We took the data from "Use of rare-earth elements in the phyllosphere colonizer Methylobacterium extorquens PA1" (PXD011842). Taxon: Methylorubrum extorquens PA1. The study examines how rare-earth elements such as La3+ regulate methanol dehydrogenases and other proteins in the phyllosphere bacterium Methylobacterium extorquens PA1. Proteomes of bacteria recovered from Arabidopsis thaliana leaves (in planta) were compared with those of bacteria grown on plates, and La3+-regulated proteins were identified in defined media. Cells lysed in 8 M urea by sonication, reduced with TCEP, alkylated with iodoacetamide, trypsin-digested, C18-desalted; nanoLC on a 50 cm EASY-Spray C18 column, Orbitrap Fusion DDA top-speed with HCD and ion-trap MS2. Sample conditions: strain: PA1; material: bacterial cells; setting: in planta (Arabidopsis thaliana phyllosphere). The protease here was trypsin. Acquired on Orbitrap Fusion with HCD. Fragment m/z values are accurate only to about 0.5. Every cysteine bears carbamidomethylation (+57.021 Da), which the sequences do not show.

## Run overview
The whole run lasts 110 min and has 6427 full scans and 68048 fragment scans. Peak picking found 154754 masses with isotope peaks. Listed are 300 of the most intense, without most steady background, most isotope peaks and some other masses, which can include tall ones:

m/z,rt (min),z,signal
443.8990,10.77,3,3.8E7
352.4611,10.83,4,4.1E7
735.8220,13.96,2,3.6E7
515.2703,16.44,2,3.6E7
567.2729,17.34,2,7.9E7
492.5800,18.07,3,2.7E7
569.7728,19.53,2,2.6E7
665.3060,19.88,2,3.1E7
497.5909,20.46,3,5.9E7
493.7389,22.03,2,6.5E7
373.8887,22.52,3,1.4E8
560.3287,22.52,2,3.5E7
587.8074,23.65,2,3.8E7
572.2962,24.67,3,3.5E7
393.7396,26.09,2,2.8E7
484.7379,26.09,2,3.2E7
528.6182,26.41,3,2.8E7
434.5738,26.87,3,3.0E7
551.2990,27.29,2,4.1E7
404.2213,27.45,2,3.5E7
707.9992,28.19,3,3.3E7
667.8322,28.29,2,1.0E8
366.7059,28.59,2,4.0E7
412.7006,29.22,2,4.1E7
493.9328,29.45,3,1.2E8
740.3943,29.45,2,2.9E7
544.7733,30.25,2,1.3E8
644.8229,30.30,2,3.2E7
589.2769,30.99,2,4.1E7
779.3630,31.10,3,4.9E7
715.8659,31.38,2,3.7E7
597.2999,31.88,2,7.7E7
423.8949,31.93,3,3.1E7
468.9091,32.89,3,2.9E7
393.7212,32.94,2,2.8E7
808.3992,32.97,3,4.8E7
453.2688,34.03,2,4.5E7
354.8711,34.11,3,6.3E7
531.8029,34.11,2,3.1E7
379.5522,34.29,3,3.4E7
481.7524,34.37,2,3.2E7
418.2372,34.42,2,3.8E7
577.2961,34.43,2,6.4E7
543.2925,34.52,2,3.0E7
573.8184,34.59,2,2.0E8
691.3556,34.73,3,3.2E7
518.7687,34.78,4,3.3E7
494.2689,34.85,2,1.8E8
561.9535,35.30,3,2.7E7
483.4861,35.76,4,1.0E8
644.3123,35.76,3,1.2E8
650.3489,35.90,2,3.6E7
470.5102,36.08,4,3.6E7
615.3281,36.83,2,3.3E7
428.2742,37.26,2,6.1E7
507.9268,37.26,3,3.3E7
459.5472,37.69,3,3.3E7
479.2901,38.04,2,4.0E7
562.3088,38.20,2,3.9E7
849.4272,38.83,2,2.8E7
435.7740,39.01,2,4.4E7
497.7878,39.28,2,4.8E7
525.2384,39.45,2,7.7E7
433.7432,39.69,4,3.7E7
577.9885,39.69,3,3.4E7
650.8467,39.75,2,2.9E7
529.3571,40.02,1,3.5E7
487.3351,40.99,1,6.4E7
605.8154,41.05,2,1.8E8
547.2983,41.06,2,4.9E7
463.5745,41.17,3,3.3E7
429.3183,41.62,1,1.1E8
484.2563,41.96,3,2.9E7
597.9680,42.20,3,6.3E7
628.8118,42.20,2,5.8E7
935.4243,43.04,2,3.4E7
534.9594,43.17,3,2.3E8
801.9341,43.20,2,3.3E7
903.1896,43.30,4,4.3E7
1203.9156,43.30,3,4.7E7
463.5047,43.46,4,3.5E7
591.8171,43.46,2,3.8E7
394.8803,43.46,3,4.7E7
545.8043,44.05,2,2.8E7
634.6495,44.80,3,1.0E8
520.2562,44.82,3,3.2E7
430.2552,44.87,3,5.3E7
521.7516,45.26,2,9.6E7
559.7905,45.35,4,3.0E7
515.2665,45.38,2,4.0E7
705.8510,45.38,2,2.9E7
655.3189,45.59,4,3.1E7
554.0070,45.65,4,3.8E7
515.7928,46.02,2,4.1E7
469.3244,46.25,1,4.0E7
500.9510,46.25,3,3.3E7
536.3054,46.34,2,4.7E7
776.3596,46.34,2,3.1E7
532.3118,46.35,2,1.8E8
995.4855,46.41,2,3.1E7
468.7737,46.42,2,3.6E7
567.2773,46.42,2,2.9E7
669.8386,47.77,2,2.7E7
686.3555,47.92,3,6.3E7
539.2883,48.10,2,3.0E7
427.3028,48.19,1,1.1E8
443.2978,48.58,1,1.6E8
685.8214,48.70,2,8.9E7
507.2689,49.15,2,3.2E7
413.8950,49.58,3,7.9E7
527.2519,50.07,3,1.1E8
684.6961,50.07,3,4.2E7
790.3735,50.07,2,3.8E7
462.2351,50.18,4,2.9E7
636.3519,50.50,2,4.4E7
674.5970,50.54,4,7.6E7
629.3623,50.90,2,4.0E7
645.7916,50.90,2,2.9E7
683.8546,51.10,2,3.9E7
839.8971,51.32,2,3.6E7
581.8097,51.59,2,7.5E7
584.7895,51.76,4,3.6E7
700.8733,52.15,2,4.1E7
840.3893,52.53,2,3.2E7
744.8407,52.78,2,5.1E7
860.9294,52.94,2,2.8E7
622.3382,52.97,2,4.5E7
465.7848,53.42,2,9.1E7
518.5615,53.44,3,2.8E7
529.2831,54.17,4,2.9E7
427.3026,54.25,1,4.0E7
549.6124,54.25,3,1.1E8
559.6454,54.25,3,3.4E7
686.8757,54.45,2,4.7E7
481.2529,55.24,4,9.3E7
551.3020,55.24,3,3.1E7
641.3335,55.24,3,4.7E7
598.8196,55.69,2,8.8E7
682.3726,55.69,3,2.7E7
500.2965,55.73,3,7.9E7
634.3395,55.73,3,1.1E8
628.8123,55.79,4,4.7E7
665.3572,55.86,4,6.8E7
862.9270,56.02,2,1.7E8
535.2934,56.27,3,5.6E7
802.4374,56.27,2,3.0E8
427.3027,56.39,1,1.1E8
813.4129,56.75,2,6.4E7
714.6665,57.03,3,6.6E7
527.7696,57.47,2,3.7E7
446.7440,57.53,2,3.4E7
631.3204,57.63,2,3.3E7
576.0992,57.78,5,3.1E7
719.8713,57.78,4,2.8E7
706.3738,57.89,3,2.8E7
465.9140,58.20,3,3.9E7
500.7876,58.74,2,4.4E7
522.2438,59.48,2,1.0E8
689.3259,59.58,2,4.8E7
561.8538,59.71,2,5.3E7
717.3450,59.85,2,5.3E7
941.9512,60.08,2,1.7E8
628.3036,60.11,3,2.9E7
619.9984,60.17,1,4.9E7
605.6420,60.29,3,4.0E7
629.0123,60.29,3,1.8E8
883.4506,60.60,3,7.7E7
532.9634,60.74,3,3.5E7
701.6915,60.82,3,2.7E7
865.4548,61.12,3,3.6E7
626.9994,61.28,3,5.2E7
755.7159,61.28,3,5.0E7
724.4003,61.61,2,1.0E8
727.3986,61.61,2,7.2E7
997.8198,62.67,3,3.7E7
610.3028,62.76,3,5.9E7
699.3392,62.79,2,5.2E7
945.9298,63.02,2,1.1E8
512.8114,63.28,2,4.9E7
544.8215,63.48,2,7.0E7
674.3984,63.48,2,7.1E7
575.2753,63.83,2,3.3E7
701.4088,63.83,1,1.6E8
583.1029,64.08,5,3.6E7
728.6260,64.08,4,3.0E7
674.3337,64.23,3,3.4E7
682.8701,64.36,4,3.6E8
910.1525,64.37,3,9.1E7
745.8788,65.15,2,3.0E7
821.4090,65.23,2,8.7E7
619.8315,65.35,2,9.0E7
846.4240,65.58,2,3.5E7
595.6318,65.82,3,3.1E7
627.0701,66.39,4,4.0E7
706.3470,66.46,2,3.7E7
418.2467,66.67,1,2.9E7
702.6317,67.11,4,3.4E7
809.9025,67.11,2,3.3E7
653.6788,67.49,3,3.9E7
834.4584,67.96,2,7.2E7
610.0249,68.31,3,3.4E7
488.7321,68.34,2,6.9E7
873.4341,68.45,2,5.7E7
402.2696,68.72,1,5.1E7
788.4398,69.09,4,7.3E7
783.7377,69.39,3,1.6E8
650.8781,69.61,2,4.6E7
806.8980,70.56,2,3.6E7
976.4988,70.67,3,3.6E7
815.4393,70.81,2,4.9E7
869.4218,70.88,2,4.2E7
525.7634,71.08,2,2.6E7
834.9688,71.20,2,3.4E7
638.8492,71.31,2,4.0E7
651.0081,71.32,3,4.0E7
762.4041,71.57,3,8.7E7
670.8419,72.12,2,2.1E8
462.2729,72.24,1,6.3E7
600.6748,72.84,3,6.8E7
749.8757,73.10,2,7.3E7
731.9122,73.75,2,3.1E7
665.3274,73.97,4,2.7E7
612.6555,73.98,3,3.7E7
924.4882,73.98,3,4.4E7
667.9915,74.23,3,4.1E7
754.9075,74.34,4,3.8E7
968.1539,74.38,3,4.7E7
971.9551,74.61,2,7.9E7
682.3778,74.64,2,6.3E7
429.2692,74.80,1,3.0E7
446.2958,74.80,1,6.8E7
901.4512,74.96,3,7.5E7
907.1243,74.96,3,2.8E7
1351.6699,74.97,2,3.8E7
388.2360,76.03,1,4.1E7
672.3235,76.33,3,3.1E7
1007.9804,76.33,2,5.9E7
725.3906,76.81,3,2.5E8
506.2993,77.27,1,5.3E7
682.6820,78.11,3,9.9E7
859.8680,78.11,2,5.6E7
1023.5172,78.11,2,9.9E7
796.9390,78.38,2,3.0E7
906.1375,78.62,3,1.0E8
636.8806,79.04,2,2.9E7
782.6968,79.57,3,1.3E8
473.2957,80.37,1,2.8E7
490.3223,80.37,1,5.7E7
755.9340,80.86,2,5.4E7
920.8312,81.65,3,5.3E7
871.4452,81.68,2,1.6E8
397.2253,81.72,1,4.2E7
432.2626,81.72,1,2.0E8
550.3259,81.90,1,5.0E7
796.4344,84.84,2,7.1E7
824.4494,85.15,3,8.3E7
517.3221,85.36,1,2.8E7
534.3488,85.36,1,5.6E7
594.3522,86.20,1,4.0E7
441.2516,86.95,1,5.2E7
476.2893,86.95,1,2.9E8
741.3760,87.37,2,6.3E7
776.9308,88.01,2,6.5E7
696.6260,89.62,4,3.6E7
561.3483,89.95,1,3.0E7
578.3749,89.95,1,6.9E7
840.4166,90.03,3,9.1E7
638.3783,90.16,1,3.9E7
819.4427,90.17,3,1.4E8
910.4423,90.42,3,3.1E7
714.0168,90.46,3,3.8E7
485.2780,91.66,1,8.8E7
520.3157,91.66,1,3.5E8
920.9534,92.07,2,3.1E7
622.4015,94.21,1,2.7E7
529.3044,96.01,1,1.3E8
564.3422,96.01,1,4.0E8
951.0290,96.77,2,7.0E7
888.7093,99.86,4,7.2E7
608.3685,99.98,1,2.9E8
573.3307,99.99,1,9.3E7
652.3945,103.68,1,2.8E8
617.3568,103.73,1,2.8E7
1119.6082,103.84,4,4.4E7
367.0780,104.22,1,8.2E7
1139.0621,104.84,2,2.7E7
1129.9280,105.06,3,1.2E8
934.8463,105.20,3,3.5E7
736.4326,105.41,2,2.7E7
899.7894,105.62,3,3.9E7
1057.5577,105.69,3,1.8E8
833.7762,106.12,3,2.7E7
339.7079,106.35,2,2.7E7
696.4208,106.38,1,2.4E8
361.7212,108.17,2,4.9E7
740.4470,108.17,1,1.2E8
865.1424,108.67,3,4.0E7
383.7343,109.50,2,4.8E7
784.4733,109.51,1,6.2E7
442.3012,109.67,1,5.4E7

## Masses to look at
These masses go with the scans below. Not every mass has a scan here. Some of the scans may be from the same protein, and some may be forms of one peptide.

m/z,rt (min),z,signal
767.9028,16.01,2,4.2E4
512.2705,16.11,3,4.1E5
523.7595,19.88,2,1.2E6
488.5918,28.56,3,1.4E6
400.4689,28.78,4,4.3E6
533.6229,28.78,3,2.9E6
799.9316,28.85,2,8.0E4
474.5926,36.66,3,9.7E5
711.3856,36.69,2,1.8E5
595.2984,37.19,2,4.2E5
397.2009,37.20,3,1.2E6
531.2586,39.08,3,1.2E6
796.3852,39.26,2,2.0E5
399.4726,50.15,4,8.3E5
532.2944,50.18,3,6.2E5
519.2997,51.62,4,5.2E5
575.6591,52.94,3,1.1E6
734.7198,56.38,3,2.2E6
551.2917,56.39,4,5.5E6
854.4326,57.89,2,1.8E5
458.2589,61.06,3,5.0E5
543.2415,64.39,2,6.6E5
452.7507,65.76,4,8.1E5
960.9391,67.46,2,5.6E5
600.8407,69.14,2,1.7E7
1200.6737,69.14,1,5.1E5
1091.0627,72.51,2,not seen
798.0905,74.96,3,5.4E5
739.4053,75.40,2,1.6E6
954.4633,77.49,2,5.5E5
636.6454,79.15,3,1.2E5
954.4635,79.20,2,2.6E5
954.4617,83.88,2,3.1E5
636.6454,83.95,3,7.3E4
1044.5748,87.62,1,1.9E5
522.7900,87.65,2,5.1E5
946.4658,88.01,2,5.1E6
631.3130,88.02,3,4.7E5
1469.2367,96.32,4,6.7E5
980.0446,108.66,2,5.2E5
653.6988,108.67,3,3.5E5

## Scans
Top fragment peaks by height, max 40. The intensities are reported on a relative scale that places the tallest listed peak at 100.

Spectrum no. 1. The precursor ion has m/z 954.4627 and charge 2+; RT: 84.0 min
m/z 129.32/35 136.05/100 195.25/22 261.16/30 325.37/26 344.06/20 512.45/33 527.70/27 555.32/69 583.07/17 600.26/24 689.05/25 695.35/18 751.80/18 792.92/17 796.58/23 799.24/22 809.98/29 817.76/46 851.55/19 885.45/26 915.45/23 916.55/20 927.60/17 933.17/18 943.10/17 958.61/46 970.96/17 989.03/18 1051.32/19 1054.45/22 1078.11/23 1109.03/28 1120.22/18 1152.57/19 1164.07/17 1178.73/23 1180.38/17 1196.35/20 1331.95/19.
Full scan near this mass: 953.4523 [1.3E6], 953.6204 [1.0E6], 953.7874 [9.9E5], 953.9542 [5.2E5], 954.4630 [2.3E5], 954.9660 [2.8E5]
Matched peaks:
| m/z | ion |
|---|---|
| 555.32 | y(5) |
| 817.76 | y(7) |
| 1178.73 | y(10) |
| 695.35 | y(13) 2+ |
| 261.16 | b(2) |
Suggested sequence: M[+15.9949]LNSGPGGMMVFDPALVR, probability 90%
Protein: Pseudoazurin (KEC54_06190, A0AAX3WJW1, Methylorubrum extorquens)

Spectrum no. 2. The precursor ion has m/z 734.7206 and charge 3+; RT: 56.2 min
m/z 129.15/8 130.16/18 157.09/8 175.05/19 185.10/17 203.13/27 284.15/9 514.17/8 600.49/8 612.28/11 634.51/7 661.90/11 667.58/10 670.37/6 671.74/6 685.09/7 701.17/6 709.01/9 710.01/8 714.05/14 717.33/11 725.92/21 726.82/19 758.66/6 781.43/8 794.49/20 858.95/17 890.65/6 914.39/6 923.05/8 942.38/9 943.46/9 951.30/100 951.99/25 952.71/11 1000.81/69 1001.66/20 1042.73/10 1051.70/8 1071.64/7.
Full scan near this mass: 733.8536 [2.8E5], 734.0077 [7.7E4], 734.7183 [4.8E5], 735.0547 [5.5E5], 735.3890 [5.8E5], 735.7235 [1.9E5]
Matched peaks:
| m/z | ion |
|---|---|
| 514.17 | y(4) |
| 709.01 | y(12) 2+ |
| 858.95 | y(15) 2+ |
| 951.30 | y(17) 2+ |
| 634.51 | y(17) 3+ |
| 1000.81 | y(18) 2+ |
| 667.58 | y(18) 3+ |
| 701.17 | y(19) 3+ |
| 203.13 | b(2) |
| 129.15 | y(1)-H2O |
| 130.16 | y(1)-NH3 |
| 781.43 | y(7)-H2O |
| 185.10 | b(2)-H2O |
| 284.15 | b(3)-H2O |
| 175.05 | a(2) |
Suggested sequence: TTVGQEAVVKFDKEGVYGFK, probability 90%
Protein: Pseudoazurin (KEC54_06190, A0AAX3WJW1, Methylorubrum extorquens)

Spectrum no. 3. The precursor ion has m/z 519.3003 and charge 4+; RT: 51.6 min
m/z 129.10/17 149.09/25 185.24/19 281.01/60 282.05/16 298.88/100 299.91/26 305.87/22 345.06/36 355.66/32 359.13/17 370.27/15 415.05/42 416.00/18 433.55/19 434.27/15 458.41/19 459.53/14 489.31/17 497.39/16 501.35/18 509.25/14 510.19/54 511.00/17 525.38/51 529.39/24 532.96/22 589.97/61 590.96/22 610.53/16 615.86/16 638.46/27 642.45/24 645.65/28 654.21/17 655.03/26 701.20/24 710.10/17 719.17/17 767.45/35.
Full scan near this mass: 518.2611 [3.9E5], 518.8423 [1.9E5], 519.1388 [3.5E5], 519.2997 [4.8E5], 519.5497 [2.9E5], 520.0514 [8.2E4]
Matched peaks:
| m/z | ion |
|---|---|
| 345.06 | y(3) |
| 458.41 | y(4) |
| 529.39 | y(5) |
| 642.45 | y(6) |
| 532.96 | y(10) 2+ |
| 355.66 | y(10) 3+ |
| 589.97 | y(12) 2+ |
| 719.17 | y(14) 2+ |
| 525.38 | b(5) |
| 638.46 | b(6) |
| 767.45 | b(7) |
| 610.53 | b(18) 3+ or a(6) |
Suggested sequence: LRGVVLEEGGPTSHIAIVAR, probability 99%
Protein: phosphoenolpyruvate--protein phosphotransferase (Mchl_0920, B7L248, Methylorubrum extorquens)

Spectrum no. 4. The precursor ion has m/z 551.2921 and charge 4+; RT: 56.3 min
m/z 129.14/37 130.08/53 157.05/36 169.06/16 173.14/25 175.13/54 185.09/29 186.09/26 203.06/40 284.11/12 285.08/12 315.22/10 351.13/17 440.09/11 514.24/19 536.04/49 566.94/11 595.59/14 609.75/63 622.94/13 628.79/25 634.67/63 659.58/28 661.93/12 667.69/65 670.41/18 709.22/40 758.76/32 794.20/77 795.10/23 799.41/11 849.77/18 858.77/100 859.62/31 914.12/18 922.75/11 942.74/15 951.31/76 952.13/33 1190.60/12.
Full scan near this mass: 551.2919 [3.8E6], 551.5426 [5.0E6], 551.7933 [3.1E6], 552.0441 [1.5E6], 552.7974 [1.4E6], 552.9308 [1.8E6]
Same neutral mass as scan 2, at another charge and at about the same time. Shared peaks include that scan's b(2), y(4), y(12) 2+, y(15) 2+, y(17) 2+, y(17) 3+ and y(18) 3+.
Matched peaks:
| m/z | ion |
|---|---|
| 351.13 | y(3) |
| 514.24 | y(4) |
| 670.41 | y(6) |
| 799.41 | y(7) |
| 595.59 | y(10) 2+ |
| 659.58 | y(11) 2+ |
| 440.09 | y(11) 3+ |
| 709.22 | y(12) 2+ |
| 758.76 | y(13) 2+ |
| 794.20 | y(14) 2+ |
| 858.77 | y(15) 2+ |
| 922.75 | y(16) 2+ |
| 951.31 | y(17) 2+ |
| 634.67 | y(17) 3+ |
| 667.69 | y(18) 3+ |
| 203.06 | b(2) |
| 129.14 | y(1)-H2O |
| 185.09 | b(2)-H2O |
| 284.11 | b(3)-H2O |
| 175.13 | a(2) |
Suggested sequence: TTVGQEAVVKFDKEGVYGFK, probability 99%
Protein: Pseudoazurin (KEC54_06190, A0AAX3WJW1, Methylorubrum extorquens)

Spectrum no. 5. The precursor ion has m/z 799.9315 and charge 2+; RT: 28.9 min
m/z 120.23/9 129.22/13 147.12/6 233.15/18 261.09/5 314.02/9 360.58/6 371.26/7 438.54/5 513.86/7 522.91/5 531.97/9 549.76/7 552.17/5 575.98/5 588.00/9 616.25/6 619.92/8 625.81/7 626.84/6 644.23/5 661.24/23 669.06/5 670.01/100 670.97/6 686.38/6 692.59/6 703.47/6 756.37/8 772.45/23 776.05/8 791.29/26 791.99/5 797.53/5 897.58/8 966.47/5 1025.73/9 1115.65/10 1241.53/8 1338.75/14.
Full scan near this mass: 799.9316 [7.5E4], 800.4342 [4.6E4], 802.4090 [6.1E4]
Matched peaks:
| m/z | ion |
|---|---|
| 147.12 | y(1) |
| 703.47 | y(6) |
| 897.58 | y(8) |
| 1025.73 | y(9) |
| 1241.53 | y(11) |
| 1338.75 | y(12) |
| 670.01 | y(12) 2+ |
| 261.09 | b(2) |
| 619.92 | b(11) 2+ |
| 129.22 | y(1)-H2O |
| 686.38 | y(6)-NH3 |
| 233.15 | a(2) |
| 791.29 | precursor-H2O 2+ |
Suggested sequence: FLPTDKGHNVETIK, probability 99%
Protein: Pseudoazurin (KEC54_06190, A0AAX3WJW1, Methylorubrum extorquens)

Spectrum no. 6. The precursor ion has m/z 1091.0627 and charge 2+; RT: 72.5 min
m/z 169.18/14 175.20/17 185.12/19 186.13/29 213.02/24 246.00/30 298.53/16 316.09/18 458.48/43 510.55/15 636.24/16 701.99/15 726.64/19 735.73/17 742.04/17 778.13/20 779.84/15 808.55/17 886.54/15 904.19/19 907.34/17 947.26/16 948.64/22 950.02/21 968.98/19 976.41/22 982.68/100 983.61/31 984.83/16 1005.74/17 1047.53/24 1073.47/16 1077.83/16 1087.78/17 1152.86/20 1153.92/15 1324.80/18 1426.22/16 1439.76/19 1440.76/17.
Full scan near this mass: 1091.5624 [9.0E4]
Matched peaks:
| m/z | ion |
|---|---|
| 175.20 | y(1) |
| 246.00 | y(2) |
| 458.48 | y(4) |
| 982.68 | y(9) |
| 1152.86 | y(11) |
| 1324.80 | y(13) |
| 1439.76 | y(14) |
| 213.02 | b(2) |
| 185.12 | a(2) |
| 886.54 | a(9) |
| 983.61 | y(9) M+1 |
| 1153.92 | y(11) M+1 |
| 1440.76 | y(14) M+1 |
Suggested sequence: LVGQESQN[+0.9840]GDGLPENAILVAR, probability 85%; alternatively none of these, probability 15%
Protein: phosphoenolpyruvate--protein phosphotransferase (Mchl_0920, B7L248, Methylorubrum extorquens)

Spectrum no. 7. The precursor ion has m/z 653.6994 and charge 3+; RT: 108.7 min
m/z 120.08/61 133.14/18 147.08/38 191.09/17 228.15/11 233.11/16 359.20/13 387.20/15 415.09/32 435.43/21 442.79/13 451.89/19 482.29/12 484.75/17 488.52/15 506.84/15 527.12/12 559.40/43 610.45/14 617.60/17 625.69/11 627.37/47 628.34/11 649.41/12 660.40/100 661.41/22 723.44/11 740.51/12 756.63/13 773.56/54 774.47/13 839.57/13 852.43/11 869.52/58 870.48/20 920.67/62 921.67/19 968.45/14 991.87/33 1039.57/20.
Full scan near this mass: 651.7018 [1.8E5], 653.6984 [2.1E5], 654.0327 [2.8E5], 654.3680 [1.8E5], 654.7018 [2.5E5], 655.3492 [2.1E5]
Matched peaks:
| m/z | ion |
|---|---|
| 147.08 | y(1) |
| 359.20 | y(3) |
| 559.40 | y(5) |
| 660.40 | y(6) |
| 773.56 | y(7) |
| 920.67 | y(8) |
| 610.45 | y(11) 2+ |
| 228.15 | b(2) |
| 627.37 | b(6) |
| 740.51 | b(7) |
| 869.52 | b(8) |
| 435.43 | b(8) 2+ |
| 968.45 | b(9) |
| 484.75 | b(9) 2+ |
| 1039.57 | b(10) |
| 723.44 | b(7)-NH3 |
| 852.43 | b(8)-NH3 |
| 120.08 | F immonium |
| 628.34 | b(6) M+1 |
| 661.41 | y(6) M+1 |
| 774.47 | y(7) M+1 |
| 870.48 | b(8) M+1 |
| 921.67 | y(8) M+1 |
Suggested sequence: LNAEQALEVAFLTAELVK, probability 99%
Protein: Phospho-2-dehydro-3-deoxyheptonate aldolase (KEC54_11455, A0AAX3WPV1, Methylorubrum extorquens)

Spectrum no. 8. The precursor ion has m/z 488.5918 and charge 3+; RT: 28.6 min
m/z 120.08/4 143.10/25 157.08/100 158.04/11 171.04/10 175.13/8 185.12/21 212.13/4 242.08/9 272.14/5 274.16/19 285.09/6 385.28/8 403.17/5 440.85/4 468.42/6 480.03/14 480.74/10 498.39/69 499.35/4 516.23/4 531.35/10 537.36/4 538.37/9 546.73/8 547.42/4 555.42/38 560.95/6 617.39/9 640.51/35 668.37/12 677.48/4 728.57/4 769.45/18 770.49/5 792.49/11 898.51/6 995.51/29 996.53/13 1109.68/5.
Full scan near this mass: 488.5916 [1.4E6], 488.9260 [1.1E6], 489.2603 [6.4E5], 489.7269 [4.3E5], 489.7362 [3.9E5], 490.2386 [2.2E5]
Matched peaks:
| m/z | ion |
|---|---|
| 175.13 | y(1) |
| 274.16 | y(2) |
| 403.17 | y(3) |
| 531.35 | y(4) |
| 668.37 | y(5) |
| 769.45 | y(6) |
| 898.51 | y(7) |
| 995.51 | y(8) |
| 498.39 | y(8) 2+ |
| 1109.68 | y(9) |
| 555.42 | y(9) 2+ |
| 640.51 | y(11) 2+ |
| 185.12 | b(2) |
| 242.08 | b(3) |
| 440.85 | y(7)-H2O 2+ |
| 538.37 | a(6) |
| 157.08 | y(1)-H2O or a(2) |
| 385.28 | y(6) 2+ or y(3)-H2O |
| 546.73 | y(9)-NH3 2+ or y(9)-H2O 2+ |
| 770.49 | y(6) M+1 |
| 996.53 | y(8) M+1 |
Suggested sequence: AIGINPETHQEVR, probability 99%
Protein: Phospho-2-dehydro-3-deoxyheptonate aldolase (KEC54_11455, A0AAX3WPV1, Methylorubrum extorquens)

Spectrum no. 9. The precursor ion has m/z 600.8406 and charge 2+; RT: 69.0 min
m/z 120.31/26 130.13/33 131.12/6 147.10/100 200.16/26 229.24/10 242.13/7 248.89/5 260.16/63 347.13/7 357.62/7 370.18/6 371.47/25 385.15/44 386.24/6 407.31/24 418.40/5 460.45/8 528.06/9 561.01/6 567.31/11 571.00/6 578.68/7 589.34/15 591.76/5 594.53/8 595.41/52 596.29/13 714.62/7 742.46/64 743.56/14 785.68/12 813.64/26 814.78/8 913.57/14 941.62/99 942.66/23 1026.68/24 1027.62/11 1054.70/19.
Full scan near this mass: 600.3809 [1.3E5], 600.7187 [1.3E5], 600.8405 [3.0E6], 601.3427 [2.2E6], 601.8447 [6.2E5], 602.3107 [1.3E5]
Matched peaks:
| m/z | ion |
|---|---|
| 147.10 | y(1) |
| 260.16 | y(2) |
| 385.15 | b(3) |
| 595.41 | b(5) |
| 742.46 | b(6) |
| 813.64 | b(7) |
| 407.31 | b(7) 2+ |
| 941.62 | b(8) |
| 1054.70 | b(9) |
| 528.06 | b(9) 2+ |
| 130.13 | y(1)-NH3 |
| 370.18 | y(3)-H2O |
| 589.34 | y(5)-NH3 |
| 913.57 | a(8) or y(8)-H2O |
| 1026.68 | a(9) or y(9)-H2O |
| 591.76 | precursor-H2O 2+ |
| 120.31 | F immonium |
| 386.24 | b(3) M+1 |
| 596.29 | b(5) M+1 |
| 743.56 | b(6) M+1 |
| 814.78 | b(7) M+1 |
| 942.66 | b(8) M+1 |
Suggested sequence: RLDPLFAQIQ, probability 99%
Protein: Pseudoazurin (KEC54_06190, A0AAX3WJW1, Methylorubrum extorquens)

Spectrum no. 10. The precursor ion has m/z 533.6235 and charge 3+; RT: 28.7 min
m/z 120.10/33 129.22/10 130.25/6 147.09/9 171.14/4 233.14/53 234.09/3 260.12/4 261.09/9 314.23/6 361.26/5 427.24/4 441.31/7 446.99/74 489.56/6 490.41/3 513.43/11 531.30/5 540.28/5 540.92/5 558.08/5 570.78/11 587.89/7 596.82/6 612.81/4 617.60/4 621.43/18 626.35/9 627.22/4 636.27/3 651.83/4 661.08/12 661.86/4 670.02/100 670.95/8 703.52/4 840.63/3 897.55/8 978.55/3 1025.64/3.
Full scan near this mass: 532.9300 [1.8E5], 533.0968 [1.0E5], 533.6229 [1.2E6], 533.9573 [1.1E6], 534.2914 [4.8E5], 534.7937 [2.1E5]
Same neutral mass as scan 5, in a different charge state and at about the same time. Shared peaks include that scan's b(2), y(1), y(6), y(8), y(9) and y(12) 2+.
Matched peaks:
| m/z | ion |
|---|---|
| 147.09 | y(1) |
| 260.12 | y(2) |
| 361.26 | y(3) |
| 703.52 | y(6) |
| 840.63 | y(7) |
| 897.55 | y(8) |
| 1025.64 | y(9) |
| 513.43 | y(9) 2+ |
| 570.78 | y(10) 2+ |
| 621.43 | y(11) 2+ |
| 670.02 | y(12) 2+ |
| 446.99 | y(12) 3+ |
| 261.09 | b(2) |
| 129.22 | y(1)-H2O |
| 233.14 | a(2) |
| 120.10 | F immonium |
Suggested sequence: FLPTDKGHNVETIK, probability 99%
Protein: Pseudoazurin (KEC54_06190, A0AAX3WJW1, Methylorubrum extorquens)

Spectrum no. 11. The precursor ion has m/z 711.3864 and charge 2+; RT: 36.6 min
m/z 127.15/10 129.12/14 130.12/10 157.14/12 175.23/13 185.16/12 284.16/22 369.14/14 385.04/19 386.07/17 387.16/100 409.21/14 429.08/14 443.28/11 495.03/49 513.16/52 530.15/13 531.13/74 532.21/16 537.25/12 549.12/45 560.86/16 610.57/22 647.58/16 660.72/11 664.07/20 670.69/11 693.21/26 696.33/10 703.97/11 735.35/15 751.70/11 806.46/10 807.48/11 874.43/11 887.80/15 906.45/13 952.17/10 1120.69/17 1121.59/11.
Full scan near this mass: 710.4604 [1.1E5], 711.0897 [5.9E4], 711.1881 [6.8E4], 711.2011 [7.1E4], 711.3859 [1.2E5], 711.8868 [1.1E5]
Matched peaks:
| m/z | ion |
|---|---|
| 409.21 | y(3) |
| 537.25 | y(4) |
| 735.35 | y(6) |
| 806.46 | y(7) |
| 1120.69 | y(10) |
| 560.86 | y(10) 2+ |
| 610.57 | y(11) 2+ |
| 129.12 | y(1)-H2O |
| 185.16 | b(2)-H2O |
| 284.16 | b(3)-H2O |
| 175.23 | a(2) |
| 1121.59 | y(10) M+1 |
Suggested sequence: TTVGQEAVVKFDK, probability 99%
Protein: Pseudoazurin (KEC54_06190, A0AAX3WJW1, Methylorubrum extorquens)

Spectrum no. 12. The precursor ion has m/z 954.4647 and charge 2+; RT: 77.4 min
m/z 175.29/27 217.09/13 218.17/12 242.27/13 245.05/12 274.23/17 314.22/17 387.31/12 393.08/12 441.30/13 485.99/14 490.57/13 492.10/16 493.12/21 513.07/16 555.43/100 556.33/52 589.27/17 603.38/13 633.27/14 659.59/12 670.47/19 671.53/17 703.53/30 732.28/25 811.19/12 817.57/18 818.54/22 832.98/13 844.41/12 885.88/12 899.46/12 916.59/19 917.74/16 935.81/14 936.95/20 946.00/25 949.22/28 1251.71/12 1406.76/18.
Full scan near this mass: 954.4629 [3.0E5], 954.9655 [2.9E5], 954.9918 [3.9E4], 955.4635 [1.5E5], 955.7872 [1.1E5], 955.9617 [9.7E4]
Matched peaks:
| m/z | ion |
|---|---|
| 175.29 | y(1) |
| 274.23 | y(2) |
| 387.31 | y(3) |
| 555.43 | y(5) |
| 670.47 | y(6) |
| 817.57 | y(7) |
| 916.59 | y(8) |
| 1251.71 | y(11) |
| 703.53 | y(13) 2+ |
| 441.30 | y(4)-NH3 |
| 844.41 | b(9)-NH3 |
| 217.09 | a(2) |
Suggested sequence: MLNSGPGGM[+15.9949]MVFDPALVR, probability 65%; alternatively MLNSGPGGMM[+15.9949]VFDPALVR, probability 30%
Same sequence; the site is what is uncertain.
Protein: Pseudoazurin (KEC54_06190, A0AAX3WJW1, Methylorubrum extorquens)

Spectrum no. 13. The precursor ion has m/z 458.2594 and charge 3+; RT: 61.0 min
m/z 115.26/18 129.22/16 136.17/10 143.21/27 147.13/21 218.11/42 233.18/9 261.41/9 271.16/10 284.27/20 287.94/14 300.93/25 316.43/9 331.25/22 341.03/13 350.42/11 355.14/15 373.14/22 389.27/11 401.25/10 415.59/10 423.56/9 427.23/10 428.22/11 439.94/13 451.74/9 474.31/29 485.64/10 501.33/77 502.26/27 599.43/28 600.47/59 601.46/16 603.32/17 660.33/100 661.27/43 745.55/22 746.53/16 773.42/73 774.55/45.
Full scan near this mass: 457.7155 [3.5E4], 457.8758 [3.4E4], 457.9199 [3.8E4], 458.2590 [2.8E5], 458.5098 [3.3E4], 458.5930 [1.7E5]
Matched peaks:
| m/z | ion |
|---|---|
| 147.13 | y(1) |
| 218.11 | y(2) |
| 501.33 | y(5) |
| 600.47 | y(6) |
| 300.93 | y(6) 2+ |
| 474.31 | b(4) |
| 603.32 | b(5) |
| 660.33 | b(6) |
| 773.42 | b(7) |
| 271.16 | b(2)-NH3 |
| 331.25 | y(3) or a(3) |
| 502.26 | y(5) M+1 |
| 601.46 | y(6) M+1 |
| 661.27 | b(6) M+1 |
| 774.55 | b(7) M+1 |
Suggested sequence: MRADEGLVGLIAK, probability 99%
Protein: phosphoenolpyruvate--protein phosphotransferase (Mchl_0920, B7L248, Methylorubrum extorquens)

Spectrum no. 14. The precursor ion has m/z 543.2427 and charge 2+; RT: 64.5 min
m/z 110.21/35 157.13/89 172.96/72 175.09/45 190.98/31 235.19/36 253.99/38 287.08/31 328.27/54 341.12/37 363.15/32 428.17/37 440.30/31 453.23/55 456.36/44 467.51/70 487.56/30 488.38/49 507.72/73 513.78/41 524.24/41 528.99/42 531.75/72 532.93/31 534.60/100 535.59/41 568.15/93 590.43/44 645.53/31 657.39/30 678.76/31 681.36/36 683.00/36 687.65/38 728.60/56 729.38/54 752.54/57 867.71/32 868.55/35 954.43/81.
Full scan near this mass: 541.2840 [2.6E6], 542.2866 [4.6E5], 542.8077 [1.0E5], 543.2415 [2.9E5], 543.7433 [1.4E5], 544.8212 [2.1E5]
Matched peaks:
| m/z | ion |
|---|---|
| 175.09 | y(1) |
| 453.23 | y(3) |
| 568.15 | y(4) |
| 681.36 | y(5) |
| 341.12 | y(5) 2+ |
| 752.54 | y(6) |
| 954.43 | y(8) |
| 157.13 | y(1)-H2O |
| 534.60 | precursor-H2O 2+ |
Suggested sequence: MSDALDFMR, probability 99%
Protein: Phospho-2-dehydro-3-deoxyheptonate aldolase (KEC54_11455, A0AAX3WPV1, Methylorubrum extorquens)

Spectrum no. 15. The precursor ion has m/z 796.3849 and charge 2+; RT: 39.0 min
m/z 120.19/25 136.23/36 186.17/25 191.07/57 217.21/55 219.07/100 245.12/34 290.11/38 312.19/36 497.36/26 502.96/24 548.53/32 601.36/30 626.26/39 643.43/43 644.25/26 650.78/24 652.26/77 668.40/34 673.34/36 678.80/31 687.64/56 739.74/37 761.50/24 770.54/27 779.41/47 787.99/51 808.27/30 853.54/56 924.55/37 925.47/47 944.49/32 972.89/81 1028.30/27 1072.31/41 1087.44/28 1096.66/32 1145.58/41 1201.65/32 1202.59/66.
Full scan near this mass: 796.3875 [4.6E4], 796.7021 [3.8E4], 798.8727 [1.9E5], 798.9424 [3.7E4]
Matched peaks:
| m/z | ion |
|---|---|
| 312.19 | y(2) |
| 497.36 | y(4) |
| 626.26 | y(5) |
| 853.54 | y(7) |
| 924.55 | y(8) |
| 1087.44 | y(9) |
| 1201.65 | y(11) |
| 601.36 | y(11) 2+ |
| 652.26 | y(12) 2+ |
| 687.64 | y(13) 2+ |
| 219.07 | b(2) |
| 290.11 | b(3) |
| 668.40 | b(7) |
| 191.07 | a(2) |
| 120.19 | F immonium |
| 136.23 | Y immonium |
Suggested sequence: AFATGGYANLENAHR, probability 99%
Protein: Phospho-2-dehydro-3-deoxyheptonate aldolase (KEC54_11455, A0AAX3WPV1, Methylorubrum extorquens)

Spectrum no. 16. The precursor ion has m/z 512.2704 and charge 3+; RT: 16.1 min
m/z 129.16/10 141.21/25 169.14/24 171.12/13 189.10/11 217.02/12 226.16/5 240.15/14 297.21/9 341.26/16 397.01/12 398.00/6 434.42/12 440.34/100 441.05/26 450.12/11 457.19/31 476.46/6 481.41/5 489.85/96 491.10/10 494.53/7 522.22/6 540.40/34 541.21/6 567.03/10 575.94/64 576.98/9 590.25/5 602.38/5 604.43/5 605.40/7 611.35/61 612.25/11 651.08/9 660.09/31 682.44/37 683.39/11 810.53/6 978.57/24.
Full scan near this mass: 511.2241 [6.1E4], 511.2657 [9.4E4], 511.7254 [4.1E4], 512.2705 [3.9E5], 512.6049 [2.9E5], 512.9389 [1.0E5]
Matched peaks:
| m/z | ion |
|---|---|
| 457.19 | y(4) |
| 682.44 | y(6) |
| 810.53 | y(7) |
| 441.05 | y(8) 2+ |
| 978.57 | y(9) |
| 489.85 | y(9) 2+ |
| 540.40 | y(10) 2+ |
| 575.94 | y(11) 2+ |
| 611.35 | y(12) 2+ |
| 660.09 | y(13) 2+ |
| 440.34 | y(13) 3+ |
| 217.02 | b(2) |
| 567.03 | y(11)-H2O 2+ |
| 602.38 | y(12)-H2O 2+ |
| 651.08 | y(13)-H2O 2+ |
| 189.10 | a(2) |
| 683.39 | y(6) M+1 |
Suggested sequence: TDPAATPAQPKPNAR, probability 99%
Protein: NusB/RsmB/TIM44 domain-containing protein (TK0001_2575, A0A2N9AP83, Methylorubrum extorquens)

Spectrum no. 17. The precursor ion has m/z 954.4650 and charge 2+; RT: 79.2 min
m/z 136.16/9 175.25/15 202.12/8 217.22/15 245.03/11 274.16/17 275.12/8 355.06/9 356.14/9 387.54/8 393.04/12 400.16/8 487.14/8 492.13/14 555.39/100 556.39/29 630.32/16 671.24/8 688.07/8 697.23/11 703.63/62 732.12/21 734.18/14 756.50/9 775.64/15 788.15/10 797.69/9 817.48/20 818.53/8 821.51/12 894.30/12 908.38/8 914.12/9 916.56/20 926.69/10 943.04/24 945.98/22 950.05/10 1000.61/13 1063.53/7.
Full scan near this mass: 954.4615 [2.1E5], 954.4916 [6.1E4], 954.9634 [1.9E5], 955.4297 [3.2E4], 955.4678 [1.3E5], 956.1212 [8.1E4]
Matched peaks:
| m/z | ion |
|---|---|
| 175.25 | y(1) |
| 274.16 | y(2) |
| 555.39 | y(5) |
| 817.48 | y(7) |
| 916.56 | y(8) |
| 703.63 | y(13) 2+ |
| 732.12 | y(14) 2+ |
| 775.64 | y(15) 2+ |
| 245.03 | b(2) |
| 697.23 | b(8)-NH3 |
| 217.22 | a(2) |
| 556.39 | y(5) M+1 |
| 818.53 | y(7) M+1 |
Suggested sequence: MLNSGPGGMM[+15.9949]VFDPALVR, probability 85%; alternatively MLNSGPGGM[+15.9949]MVFDPALVR, probability 15%
Same sequence; the site is what is uncertain.
Protein: Pseudoazurin (KEC54_06190, A0AAX3WJW1, Methylorubrum extorquens)

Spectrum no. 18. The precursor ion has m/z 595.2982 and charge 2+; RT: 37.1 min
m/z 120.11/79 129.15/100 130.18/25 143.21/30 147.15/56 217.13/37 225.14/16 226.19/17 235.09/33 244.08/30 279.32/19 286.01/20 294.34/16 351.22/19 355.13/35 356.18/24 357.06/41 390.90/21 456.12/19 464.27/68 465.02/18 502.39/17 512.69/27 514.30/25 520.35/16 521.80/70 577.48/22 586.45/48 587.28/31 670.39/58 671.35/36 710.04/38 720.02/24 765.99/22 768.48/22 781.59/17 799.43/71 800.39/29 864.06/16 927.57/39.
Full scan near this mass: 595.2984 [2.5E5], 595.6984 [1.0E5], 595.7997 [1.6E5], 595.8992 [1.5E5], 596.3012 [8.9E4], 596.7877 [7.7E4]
Compared with scan 4, this peptide measures about 1012.56 Da lighter. The peaks in common include that scan's y(3), y(4), y(6) and y(7).
Matched peaks:
| m/z | ion |
|---|---|
| 147.15 | y(1) |
| 294.34 | y(2) |
| 351.22 | y(3) |
| 514.30 | y(4) |
| 670.39 | y(6) |
| 799.43 | y(7) |
| 927.57 | y(8) |
| 464.27 | y(8) 2+ |
| 521.80 | y(9) 2+ |
| 520.35 | b(4) |
| 129.15 | y(1)-H2O |
| 502.39 | b(4)-H2O |
| 235.09 | a(2) |
| 586.45 | precursor-H2O 2+ |
| 800.39 | y(7) M+1 |
Suggested sequence: FDKEGVYGFK, probability 99%
Protein: Pseudoazurin (KEC54_06190, A0AAX3WJW1, Methylorubrum extorquens)

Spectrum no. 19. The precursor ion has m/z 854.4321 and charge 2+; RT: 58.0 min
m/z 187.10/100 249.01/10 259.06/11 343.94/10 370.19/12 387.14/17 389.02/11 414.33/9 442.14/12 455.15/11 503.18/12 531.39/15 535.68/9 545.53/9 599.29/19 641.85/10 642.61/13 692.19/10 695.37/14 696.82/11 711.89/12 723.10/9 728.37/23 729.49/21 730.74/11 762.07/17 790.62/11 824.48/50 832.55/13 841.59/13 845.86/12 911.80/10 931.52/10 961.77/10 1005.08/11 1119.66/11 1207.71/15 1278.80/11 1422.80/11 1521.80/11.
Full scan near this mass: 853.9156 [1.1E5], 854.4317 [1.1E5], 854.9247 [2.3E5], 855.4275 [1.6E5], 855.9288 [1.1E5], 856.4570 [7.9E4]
Matched peaks:
| m/z | ion |
|---|---|
| 187.10 | y(2) |
| 370.19 | b(3) |
| 695.37 | b(6) |
| 824.48 | b(7) |
| 1422.80 | b(13) |
| 711.89 | b(13) 2+ |
| 1521.80 | b(14) |
Suggested sequence: NRVPEVEPASIDDVPA, probability 90%
Protein: Catalase (TK0001_2668, A0A2N9AQ51, Methylorubrum extorquens)

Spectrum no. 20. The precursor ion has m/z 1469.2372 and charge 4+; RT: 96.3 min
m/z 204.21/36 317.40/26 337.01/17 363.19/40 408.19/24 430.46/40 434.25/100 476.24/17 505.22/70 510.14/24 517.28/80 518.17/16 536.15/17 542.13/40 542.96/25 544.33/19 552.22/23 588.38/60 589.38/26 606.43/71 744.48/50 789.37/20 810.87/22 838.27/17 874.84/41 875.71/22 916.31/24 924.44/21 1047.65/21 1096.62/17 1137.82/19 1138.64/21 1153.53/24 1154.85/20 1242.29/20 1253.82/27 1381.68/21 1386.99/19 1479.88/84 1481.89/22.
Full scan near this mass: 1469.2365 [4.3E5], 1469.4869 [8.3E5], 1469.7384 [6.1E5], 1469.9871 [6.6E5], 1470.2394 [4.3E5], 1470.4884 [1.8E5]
Matched peaks: nothing assigned
Suggested sequence: no reliable match

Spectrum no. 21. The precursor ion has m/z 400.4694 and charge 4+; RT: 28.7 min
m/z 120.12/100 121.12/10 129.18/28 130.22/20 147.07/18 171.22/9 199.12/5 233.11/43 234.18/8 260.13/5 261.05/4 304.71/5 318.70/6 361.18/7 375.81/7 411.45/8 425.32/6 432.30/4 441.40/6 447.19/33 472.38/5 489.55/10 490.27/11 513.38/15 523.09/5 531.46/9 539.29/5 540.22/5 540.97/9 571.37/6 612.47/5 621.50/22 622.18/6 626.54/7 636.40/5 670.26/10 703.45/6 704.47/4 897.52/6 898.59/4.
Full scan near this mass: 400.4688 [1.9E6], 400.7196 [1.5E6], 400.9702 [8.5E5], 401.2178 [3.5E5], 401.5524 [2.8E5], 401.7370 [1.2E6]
Same neutral mass as scan 5, at another charge and at about the same time. Recurring here: scan 5's y(1), y(6) and y(8).
Matched peaks:
| m/z | ion |
|---|---|
| 147.07 | y(1) |
| 260.13 | y(2) |
| 361.18 | y(3) |
| 490.27 | y(4) |
| 703.45 | y(6) |
| 897.52 | y(8) |
| 513.38 | y(9) 2+ |
| 621.50 | y(11) 2+ |
| 129.18 | y(1)-H2O |
| 233.11 | a(2) |
| 447.19 | y(12) 3+ or b(12) 3+ |
| 670.26 | b(12) 2+ or y(12) 2+ |
| 120.12 | F immonium |
| 898.59 | y(8) M+1 |
Suggested sequence: FLPTDKGHNVETIK, probability 99%
Protein: Pseudoazurin (KEC54_06190, A0AAX3WJW1, Methylorubrum extorquens)

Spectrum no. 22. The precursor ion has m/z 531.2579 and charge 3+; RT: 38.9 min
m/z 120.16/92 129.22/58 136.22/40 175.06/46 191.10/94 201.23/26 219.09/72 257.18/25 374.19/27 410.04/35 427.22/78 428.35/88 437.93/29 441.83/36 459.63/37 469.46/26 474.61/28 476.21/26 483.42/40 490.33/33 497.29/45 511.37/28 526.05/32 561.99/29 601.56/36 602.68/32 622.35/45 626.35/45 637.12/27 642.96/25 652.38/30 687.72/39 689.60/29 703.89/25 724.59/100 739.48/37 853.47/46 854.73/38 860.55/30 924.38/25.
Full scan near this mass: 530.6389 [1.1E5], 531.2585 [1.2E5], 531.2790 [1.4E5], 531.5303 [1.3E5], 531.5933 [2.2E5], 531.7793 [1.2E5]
Same neutral mass as scan 15, in a different charge state and at about the same time. The peaks in common include that scan's b(2), y(4), y(5), y(8), y(11) 2+ and y(13) 2+.
Matched peaks:
| m/z | ion |
|---|---|
| 175.06 | y(1) |
| 497.29 | y(4) |
| 626.35 | y(5) |
| 739.48 | y(6) |
| 924.38 | y(8) |
| 601.56 | y(11) 2+ |
| 687.72 | y(13) 2+ |
| 219.09 | b(2) |
| 642.96 | y(12)-H2O 2+ |
| 201.23 | b(2)-H2O |
| 191.10 | a(2) |
| 427.22 | y(7) 2+ or b(9) 2+ |
| 853.47 | y(7) or b(9) |
| 120.16 | F immonium |
| 136.22 | Y immonium |
Suggested sequence: AFATGGYANLENAHR, probability 99%
Protein: Phospho-2-dehydro-3-deoxyheptonate aldolase (KEC54_11455, A0AAX3WPV1, Methylorubrum extorquens)

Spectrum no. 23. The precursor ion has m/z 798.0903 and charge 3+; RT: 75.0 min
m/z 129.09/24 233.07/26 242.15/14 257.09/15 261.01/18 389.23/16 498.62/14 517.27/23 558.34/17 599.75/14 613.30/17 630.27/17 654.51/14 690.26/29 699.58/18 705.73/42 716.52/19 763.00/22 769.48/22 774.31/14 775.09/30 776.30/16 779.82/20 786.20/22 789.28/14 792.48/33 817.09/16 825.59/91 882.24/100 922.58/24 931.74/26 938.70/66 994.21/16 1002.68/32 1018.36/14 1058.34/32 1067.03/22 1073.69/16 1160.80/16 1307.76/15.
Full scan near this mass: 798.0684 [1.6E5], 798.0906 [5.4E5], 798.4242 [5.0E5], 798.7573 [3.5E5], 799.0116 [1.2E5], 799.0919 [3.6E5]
Matched peaks: nothing assigned
Suggested sequence: unassigned

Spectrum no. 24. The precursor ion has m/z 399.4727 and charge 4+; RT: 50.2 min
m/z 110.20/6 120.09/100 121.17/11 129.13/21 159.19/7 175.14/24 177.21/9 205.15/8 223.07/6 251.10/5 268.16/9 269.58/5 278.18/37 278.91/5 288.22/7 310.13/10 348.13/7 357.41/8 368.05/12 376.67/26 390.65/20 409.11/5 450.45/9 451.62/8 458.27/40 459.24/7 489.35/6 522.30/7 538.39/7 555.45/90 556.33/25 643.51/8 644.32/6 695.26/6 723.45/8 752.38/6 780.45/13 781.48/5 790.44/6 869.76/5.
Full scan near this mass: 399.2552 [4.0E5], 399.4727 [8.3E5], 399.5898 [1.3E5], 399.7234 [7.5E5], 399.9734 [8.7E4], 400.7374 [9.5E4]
Matched peaks:
| m/z | ion |
|---|---|
| 175.14 | y(1) |
| 288.22 | y(2) |
| 458.27 | y(4) |
| 555.45 | y(5) |
| 278.18 | y(5) 2+ |
| 489.35 | y(9) 2+ |
| 205.15 | b(2) |
| 790.44 | b(8) |
| 538.39 | y(5)-NH3 |
| 177.21 | a(2) |
| 310.13 | b(9) 3+ or b(6) 2+ |
| 110.20 | H immonium |
| 120.09 | F immonium |
| 459.24 | y(4) M+1 |
| 556.33 | y(5) M+1 |
Suggested sequence: FGADKVGDHLPGLIR, probability 99%
Protein: Phospho-2-dehydro-3-deoxyheptonate aldolase (KEC54_11455, A0AAX3WPV1, Methylorubrum extorquens)

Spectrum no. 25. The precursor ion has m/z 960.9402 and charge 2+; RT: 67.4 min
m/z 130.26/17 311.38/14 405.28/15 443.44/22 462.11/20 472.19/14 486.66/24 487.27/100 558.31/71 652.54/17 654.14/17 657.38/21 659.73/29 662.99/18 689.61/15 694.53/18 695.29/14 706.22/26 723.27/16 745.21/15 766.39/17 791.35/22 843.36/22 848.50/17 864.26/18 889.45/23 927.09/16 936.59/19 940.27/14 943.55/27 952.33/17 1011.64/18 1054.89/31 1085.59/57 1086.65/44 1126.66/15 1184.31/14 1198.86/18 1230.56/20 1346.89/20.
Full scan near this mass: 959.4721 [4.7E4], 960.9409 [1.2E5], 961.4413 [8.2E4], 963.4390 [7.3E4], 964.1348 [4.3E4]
Matched peaks: nothing assigned
Suggested sequence: no confident match

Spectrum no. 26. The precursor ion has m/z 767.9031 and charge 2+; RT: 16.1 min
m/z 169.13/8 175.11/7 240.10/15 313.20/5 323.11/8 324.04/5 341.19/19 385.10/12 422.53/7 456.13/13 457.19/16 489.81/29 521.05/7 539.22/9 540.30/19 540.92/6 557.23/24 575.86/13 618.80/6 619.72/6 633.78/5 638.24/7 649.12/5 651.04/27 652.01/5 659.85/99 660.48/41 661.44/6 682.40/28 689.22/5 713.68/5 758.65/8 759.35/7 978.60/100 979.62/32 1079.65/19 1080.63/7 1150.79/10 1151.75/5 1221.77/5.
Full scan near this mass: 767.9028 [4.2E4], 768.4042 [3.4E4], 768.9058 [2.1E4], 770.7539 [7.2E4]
The same neutral mass as scan 16, at another charge and at about the same time. The peaks in common include that scan's y(4), y(6), y(9), y(9) 2+, y(11) 2+ and y(13) 2+.
Matched peaks:
| m/z | ion |
|---|---|
| 175.11 | y(1) |
| 457.19 | y(4) |
| 682.40 | y(6) |
| 978.60 | y(9) |
| 489.81 | y(9) 2+ |
| 1079.65 | y(10) |
| 1150.79 | y(11) |
| 575.86 | y(11) 2+ |
| 1221.77 | y(12) |
| 659.85 | y(13) 2+ |
| 385.10 | b(4) |
| 456.13 | b(5) |
| 557.23 | b(6) |
| 651.04 | y(13)-H2O 2+ |
| 539.22 | b(6)-H2O |
| 979.62 | y(9) M+1 |
| 1080.63 | y(10) M+1 |
| 1151.75 | y(11) M+1 |
Suggested sequence: TDPAATPAQPKPNAR, probability 99%
Protein: NusB/RsmB/TIM44 domain-containing protein (TK0001_2575, A0A2N9AP83, Methylorubrum extorquens)

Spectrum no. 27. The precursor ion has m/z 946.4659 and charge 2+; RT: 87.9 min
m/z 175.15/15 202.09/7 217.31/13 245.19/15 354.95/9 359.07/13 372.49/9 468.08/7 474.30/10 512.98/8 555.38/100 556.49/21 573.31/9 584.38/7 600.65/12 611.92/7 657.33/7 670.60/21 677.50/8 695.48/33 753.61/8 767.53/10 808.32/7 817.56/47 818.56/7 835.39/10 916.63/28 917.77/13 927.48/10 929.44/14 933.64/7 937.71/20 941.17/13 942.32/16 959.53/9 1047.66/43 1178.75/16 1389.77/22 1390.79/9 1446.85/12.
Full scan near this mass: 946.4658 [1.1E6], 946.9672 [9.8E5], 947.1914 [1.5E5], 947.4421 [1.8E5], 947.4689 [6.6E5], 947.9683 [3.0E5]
Relative to scan 1, this peptide measures about 15.99 Da lighter. Shared peaks include scan 1's y(5), y(7), y(10) and y(13) 2+. Shifted by that mass: scan 1's b(2) to 245.19.
Matched peaks:
| m/z | ion |
|---|---|
| 175.15 | y(1) |
| 555.38 | y(5) |
| 670.60 | y(6) |
| 817.56 | y(7) |
| 916.63 | y(8) |
| 1047.66 | y(9) |
| 1178.75 | y(10) |
| 1389.77 | y(13) |
| 695.48 | y(13) 2+ |
| 1446.85 | y(14) |
| 767.53 | y(15) 2+ |
| 245.19 | b(2) |
| 657.33 | b(7) |
| 959.53 | b(10)-NH3 |
| 217.31 | a(2) |
| 937.71 | precursor-H2O 2+ |
| 556.49 | y(5) M+1 |
| 818.56 | y(7) M+1 |
| 917.77 | y(8) M+1 |
| 1390.79 | y(13) M+1 |
Suggested sequence: MLNSGPGGMMVFDPALVR, probability 99%
Protein: Pseudoazurin (KEC54_06190, A0AAX3WJW1, Methylorubrum extorquens)

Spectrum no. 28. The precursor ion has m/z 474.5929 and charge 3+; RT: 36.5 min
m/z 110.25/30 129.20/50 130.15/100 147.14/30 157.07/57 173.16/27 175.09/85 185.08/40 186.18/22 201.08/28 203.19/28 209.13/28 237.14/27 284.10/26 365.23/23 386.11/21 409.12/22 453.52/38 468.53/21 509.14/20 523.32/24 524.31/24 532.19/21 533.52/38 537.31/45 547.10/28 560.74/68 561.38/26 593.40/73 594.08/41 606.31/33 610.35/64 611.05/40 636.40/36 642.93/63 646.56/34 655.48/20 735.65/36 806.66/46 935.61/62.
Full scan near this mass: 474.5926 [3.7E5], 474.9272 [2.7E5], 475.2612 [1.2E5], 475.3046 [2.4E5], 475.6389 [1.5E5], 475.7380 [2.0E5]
Same neutral mass as scan 11, in a different charge state and at about the same time. Shared peaks include scan 11's y(4), y(6), y(7), y(10) 2+ and y(11) 2+.
Matched peaks:
| m/z | ion |
|---|---|
| 147.14 | y(1) |
| 537.31 | y(4) |
| 636.40 | y(5) |
| 735.65 | y(6) |
| 806.66 | y(7) |
| 935.61 | y(8) |
| 468.53 | y(8) 2+ |
| 532.19 | y(9) 2+ |
| 560.74 | y(10) 2+ |
| 610.35 | y(11) 2+ |
| 203.19 | b(2) |
| 129.20 | y(1)-H2O |
| 523.32 | y(9)-H2O 2+ |
| 175.09 | a(2) |
Suggested sequence: TTVGQEAVVKFDK, probability 99%
Protein: Pseudoazurin (KEC54_06190, A0AAX3WJW1, Methylorubrum extorquens)

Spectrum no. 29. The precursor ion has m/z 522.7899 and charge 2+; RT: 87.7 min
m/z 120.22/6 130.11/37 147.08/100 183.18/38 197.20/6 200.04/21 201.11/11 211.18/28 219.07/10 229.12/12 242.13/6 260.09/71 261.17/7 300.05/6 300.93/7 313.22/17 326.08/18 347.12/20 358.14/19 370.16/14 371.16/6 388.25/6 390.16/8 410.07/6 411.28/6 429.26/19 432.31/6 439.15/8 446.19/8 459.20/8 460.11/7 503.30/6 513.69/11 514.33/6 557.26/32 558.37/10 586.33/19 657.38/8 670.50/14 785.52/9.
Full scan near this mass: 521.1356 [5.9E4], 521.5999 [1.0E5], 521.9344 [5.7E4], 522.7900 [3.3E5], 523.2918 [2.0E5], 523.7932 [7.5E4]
Compared with scan 9, the neutral mass is about 156.10 Da lighter. Shared peaks include that scan's y(1) and y(2). Moved by the same mass: scan 9's b(3) to 229.12 (b(2) here), b(5) to 439.15 (b(4) here), b(6) to 586.33 (b(5) here), b(7) to 657.38 (b(6) here), b(8) to 785.52 (b(7) here).
Matched peaks:
| m/z | ion |
|---|---|
| 147.08 | y(1) |
| 260.09 | y(2) |
| 388.25 | y(3) |
| 459.20 | y(4) |
| 229.12 | b(2) |
| 326.08 | b(3) |
| 439.15 | b(4) |
| 586.33 | b(5) |
| 657.38 | b(6) |
| 785.52 | b(7) |
| 242.13 | y(2)-H2O |
| 370.16 | y(3)-H2O |
| 211.18 | b(2)-H2O |
| 513.69 | precursor-H2O 2+ |
Suggested sequence: LDPLFAQIQ, probability 99%
Protein: Pseudoazurin (KEC54_06190, A0AAX3WJW1, Methylorubrum extorquens)

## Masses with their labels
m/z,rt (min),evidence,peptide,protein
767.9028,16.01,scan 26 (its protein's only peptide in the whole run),TDPAATPAQPKPNAR,NusB/RsmB/TIM44 domain-containing protein (A0A2N9AP83) (rests on one peptide)
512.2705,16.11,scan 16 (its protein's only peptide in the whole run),TDPAATPAQPKPNAR,NusB/RsmB/TIM44 domain-containing protein (A0A2N9AP83) (rests on one peptide)
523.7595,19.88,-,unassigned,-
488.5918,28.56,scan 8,AIGINPETHQEVR,Phospho-2-dehydro-3-deoxyheptonate aldolase (A0AAX3WPV1)
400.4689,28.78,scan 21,FLPTDKGHNVETIK,Pseudoazurin (A0AAX3WJW1)
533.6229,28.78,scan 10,FLPTDKGHNVETIK,Pseudoazurin (A0AAX3WJW1)
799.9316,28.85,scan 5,FLPTDKGHNVETIK,Pseudoazurin (A0AAX3WJW1)
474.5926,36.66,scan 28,TTVGQEAVVKFDK,Pseudoazurin (A0AAX3WJW1)
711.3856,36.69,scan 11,TTVGQEAVVKFDK,Pseudoazurin (A0AAX3WJW1)
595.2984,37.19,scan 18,FDKEGVYGFK,Pseudoazurin (A0AAX3WJW1)
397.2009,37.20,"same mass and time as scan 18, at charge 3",FDKEGVYGFK,Pseudoazurin (A0AAX3WJW1)
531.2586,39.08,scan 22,AFATGGYANLENAHR,Phospho-2-dehydro-3-deoxyheptonate aldolase (A0AAX3WPV1)
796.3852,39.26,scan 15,AFATGGYANLENAHR,Phospho-2-dehydro-3-deoxyheptonate aldolase (A0AAX3WPV1)
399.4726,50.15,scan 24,FGADKVGDHLPGLIR,Phospho-2-dehydro-3-deoxyheptonate aldolase (A0AAX3WPV1)
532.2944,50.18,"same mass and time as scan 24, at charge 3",FGADKVGDHLPGLIR,Phospho-2-dehydro-3-deoxyheptonate aldolase (A0AAX3WPV1)
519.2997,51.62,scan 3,LRGVVLEEGGPTSHIAIVAR,phosphoenolpyruvate--protein phosphotransferase (B7L248)
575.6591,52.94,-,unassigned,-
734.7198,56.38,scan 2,TTVGQEAVVKFDKEGVYGFK,Pseudoazurin (A0AAX3WJW1)
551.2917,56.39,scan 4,TTVGQEAVVKFDKEGVYGFK,Pseudoazurin (A0AAX3WJW1)
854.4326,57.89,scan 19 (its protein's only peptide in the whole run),NRVPEVEPASIDDVPA,Catalase (A0A2N9AQ51) (rests on one peptide)
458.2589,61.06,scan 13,MRADEGLVGLIAK,phosphoenolpyruvate--protein phosphotransferase (B7L248)
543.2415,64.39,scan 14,MSDALDFMR,Phospho-2-dehydro-3-deoxyheptonate aldolase (A0AAX3WPV1)
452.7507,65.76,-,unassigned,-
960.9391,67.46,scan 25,unassigned,-
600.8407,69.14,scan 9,RLDPLFAQIQ,Pseudoazurin (A0AAX3WJW1)
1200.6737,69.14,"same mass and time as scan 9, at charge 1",RLDPLFAQIQ,Pseudoazurin (A0AAX3WJW1)
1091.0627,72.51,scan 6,LVGQESQN[+0.9840]GDGLPENAILVAR,phosphoenolpyruvate--protein phosphotransferase (B7L248)
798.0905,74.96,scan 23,unassigned,-
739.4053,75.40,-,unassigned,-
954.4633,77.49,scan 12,MLNSGPGGM[+15.9949]MVFDPALVR (site uncertain),Pseudoazurin (A0AAX3WJW1)
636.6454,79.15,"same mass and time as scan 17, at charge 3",MLNSGPGGMM[+15.9949]VFDPALVR (site uncertain),Pseudoazurin (A0AAX3WJW1)
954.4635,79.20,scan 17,MLNSGPGGMM[+15.9949]VFDPALVR (site uncertain),Pseudoazurin (A0AAX3WJW1)
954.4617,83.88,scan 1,M[+15.9949]LNSGPGGMMVFDPALVR,Pseudoazurin (A0AAX3WJW1)
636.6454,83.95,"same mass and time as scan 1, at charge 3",M[+15.9949]LNSGPGGMMVFDPALVR,Pseudoazurin (A0AAX3WJW1)
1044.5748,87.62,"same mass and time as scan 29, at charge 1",LDPLFAQIQ,Pseudoazurin (A0AAX3WJW1)
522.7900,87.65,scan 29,LDPLFAQIQ,Pseudoazurin (A0AAX3WJW1)
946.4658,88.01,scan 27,MLNSGPGGMMVFDPALVR,Pseudoazurin (A0AAX3WJW1)
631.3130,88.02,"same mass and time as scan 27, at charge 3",MLNSGPGGMMVFDPALVR,Pseudoazurin (A0AAX3WJW1)
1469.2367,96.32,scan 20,unassigned,-
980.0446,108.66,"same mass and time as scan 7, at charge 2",LNAEQALEVAFLTAELVK,Phospho-2-dehydro-3-deoxyheptonate aldolase (A0AAX3WPV1)
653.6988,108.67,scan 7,LNAEQALEVAFLTAELVK,Phospho-2-dehydro-3-deoxyheptonate aldolase (A0AAX3WPV1)

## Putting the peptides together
- Scans 1, 2, 4, 5, 9, 10, 11, 12, 17, 18, 21, 27, 28 and 29: 7 peptides of Pseudoazurin (KEC54_06190, A0AAX3WJW1, Methylorubrum extorquens). These scans cover residues 32-49, 58-71, 83-102 and 139-148 of its 148 residues.
- Scans 3, 6 and 13: 3 peptides of phosphoenolpyruvate--protein phosphotransferase (Mchl_0920, B7L248, Methylorubrum extorquens). These scans cover residues 74-86, 317-337 and 352-371 of its 753 residues.
- Scans 7, 8, 14, 15, 22 and 24: 5 peptides of Phospho-2-dehydro-3-deoxyheptonate aldolase (KEC54_11455, A0AAX3WPV1, Methylorubrum extorquens). These scans cover residues 170-184, 206-227, 323-337 and 428-445 of its 460 residues.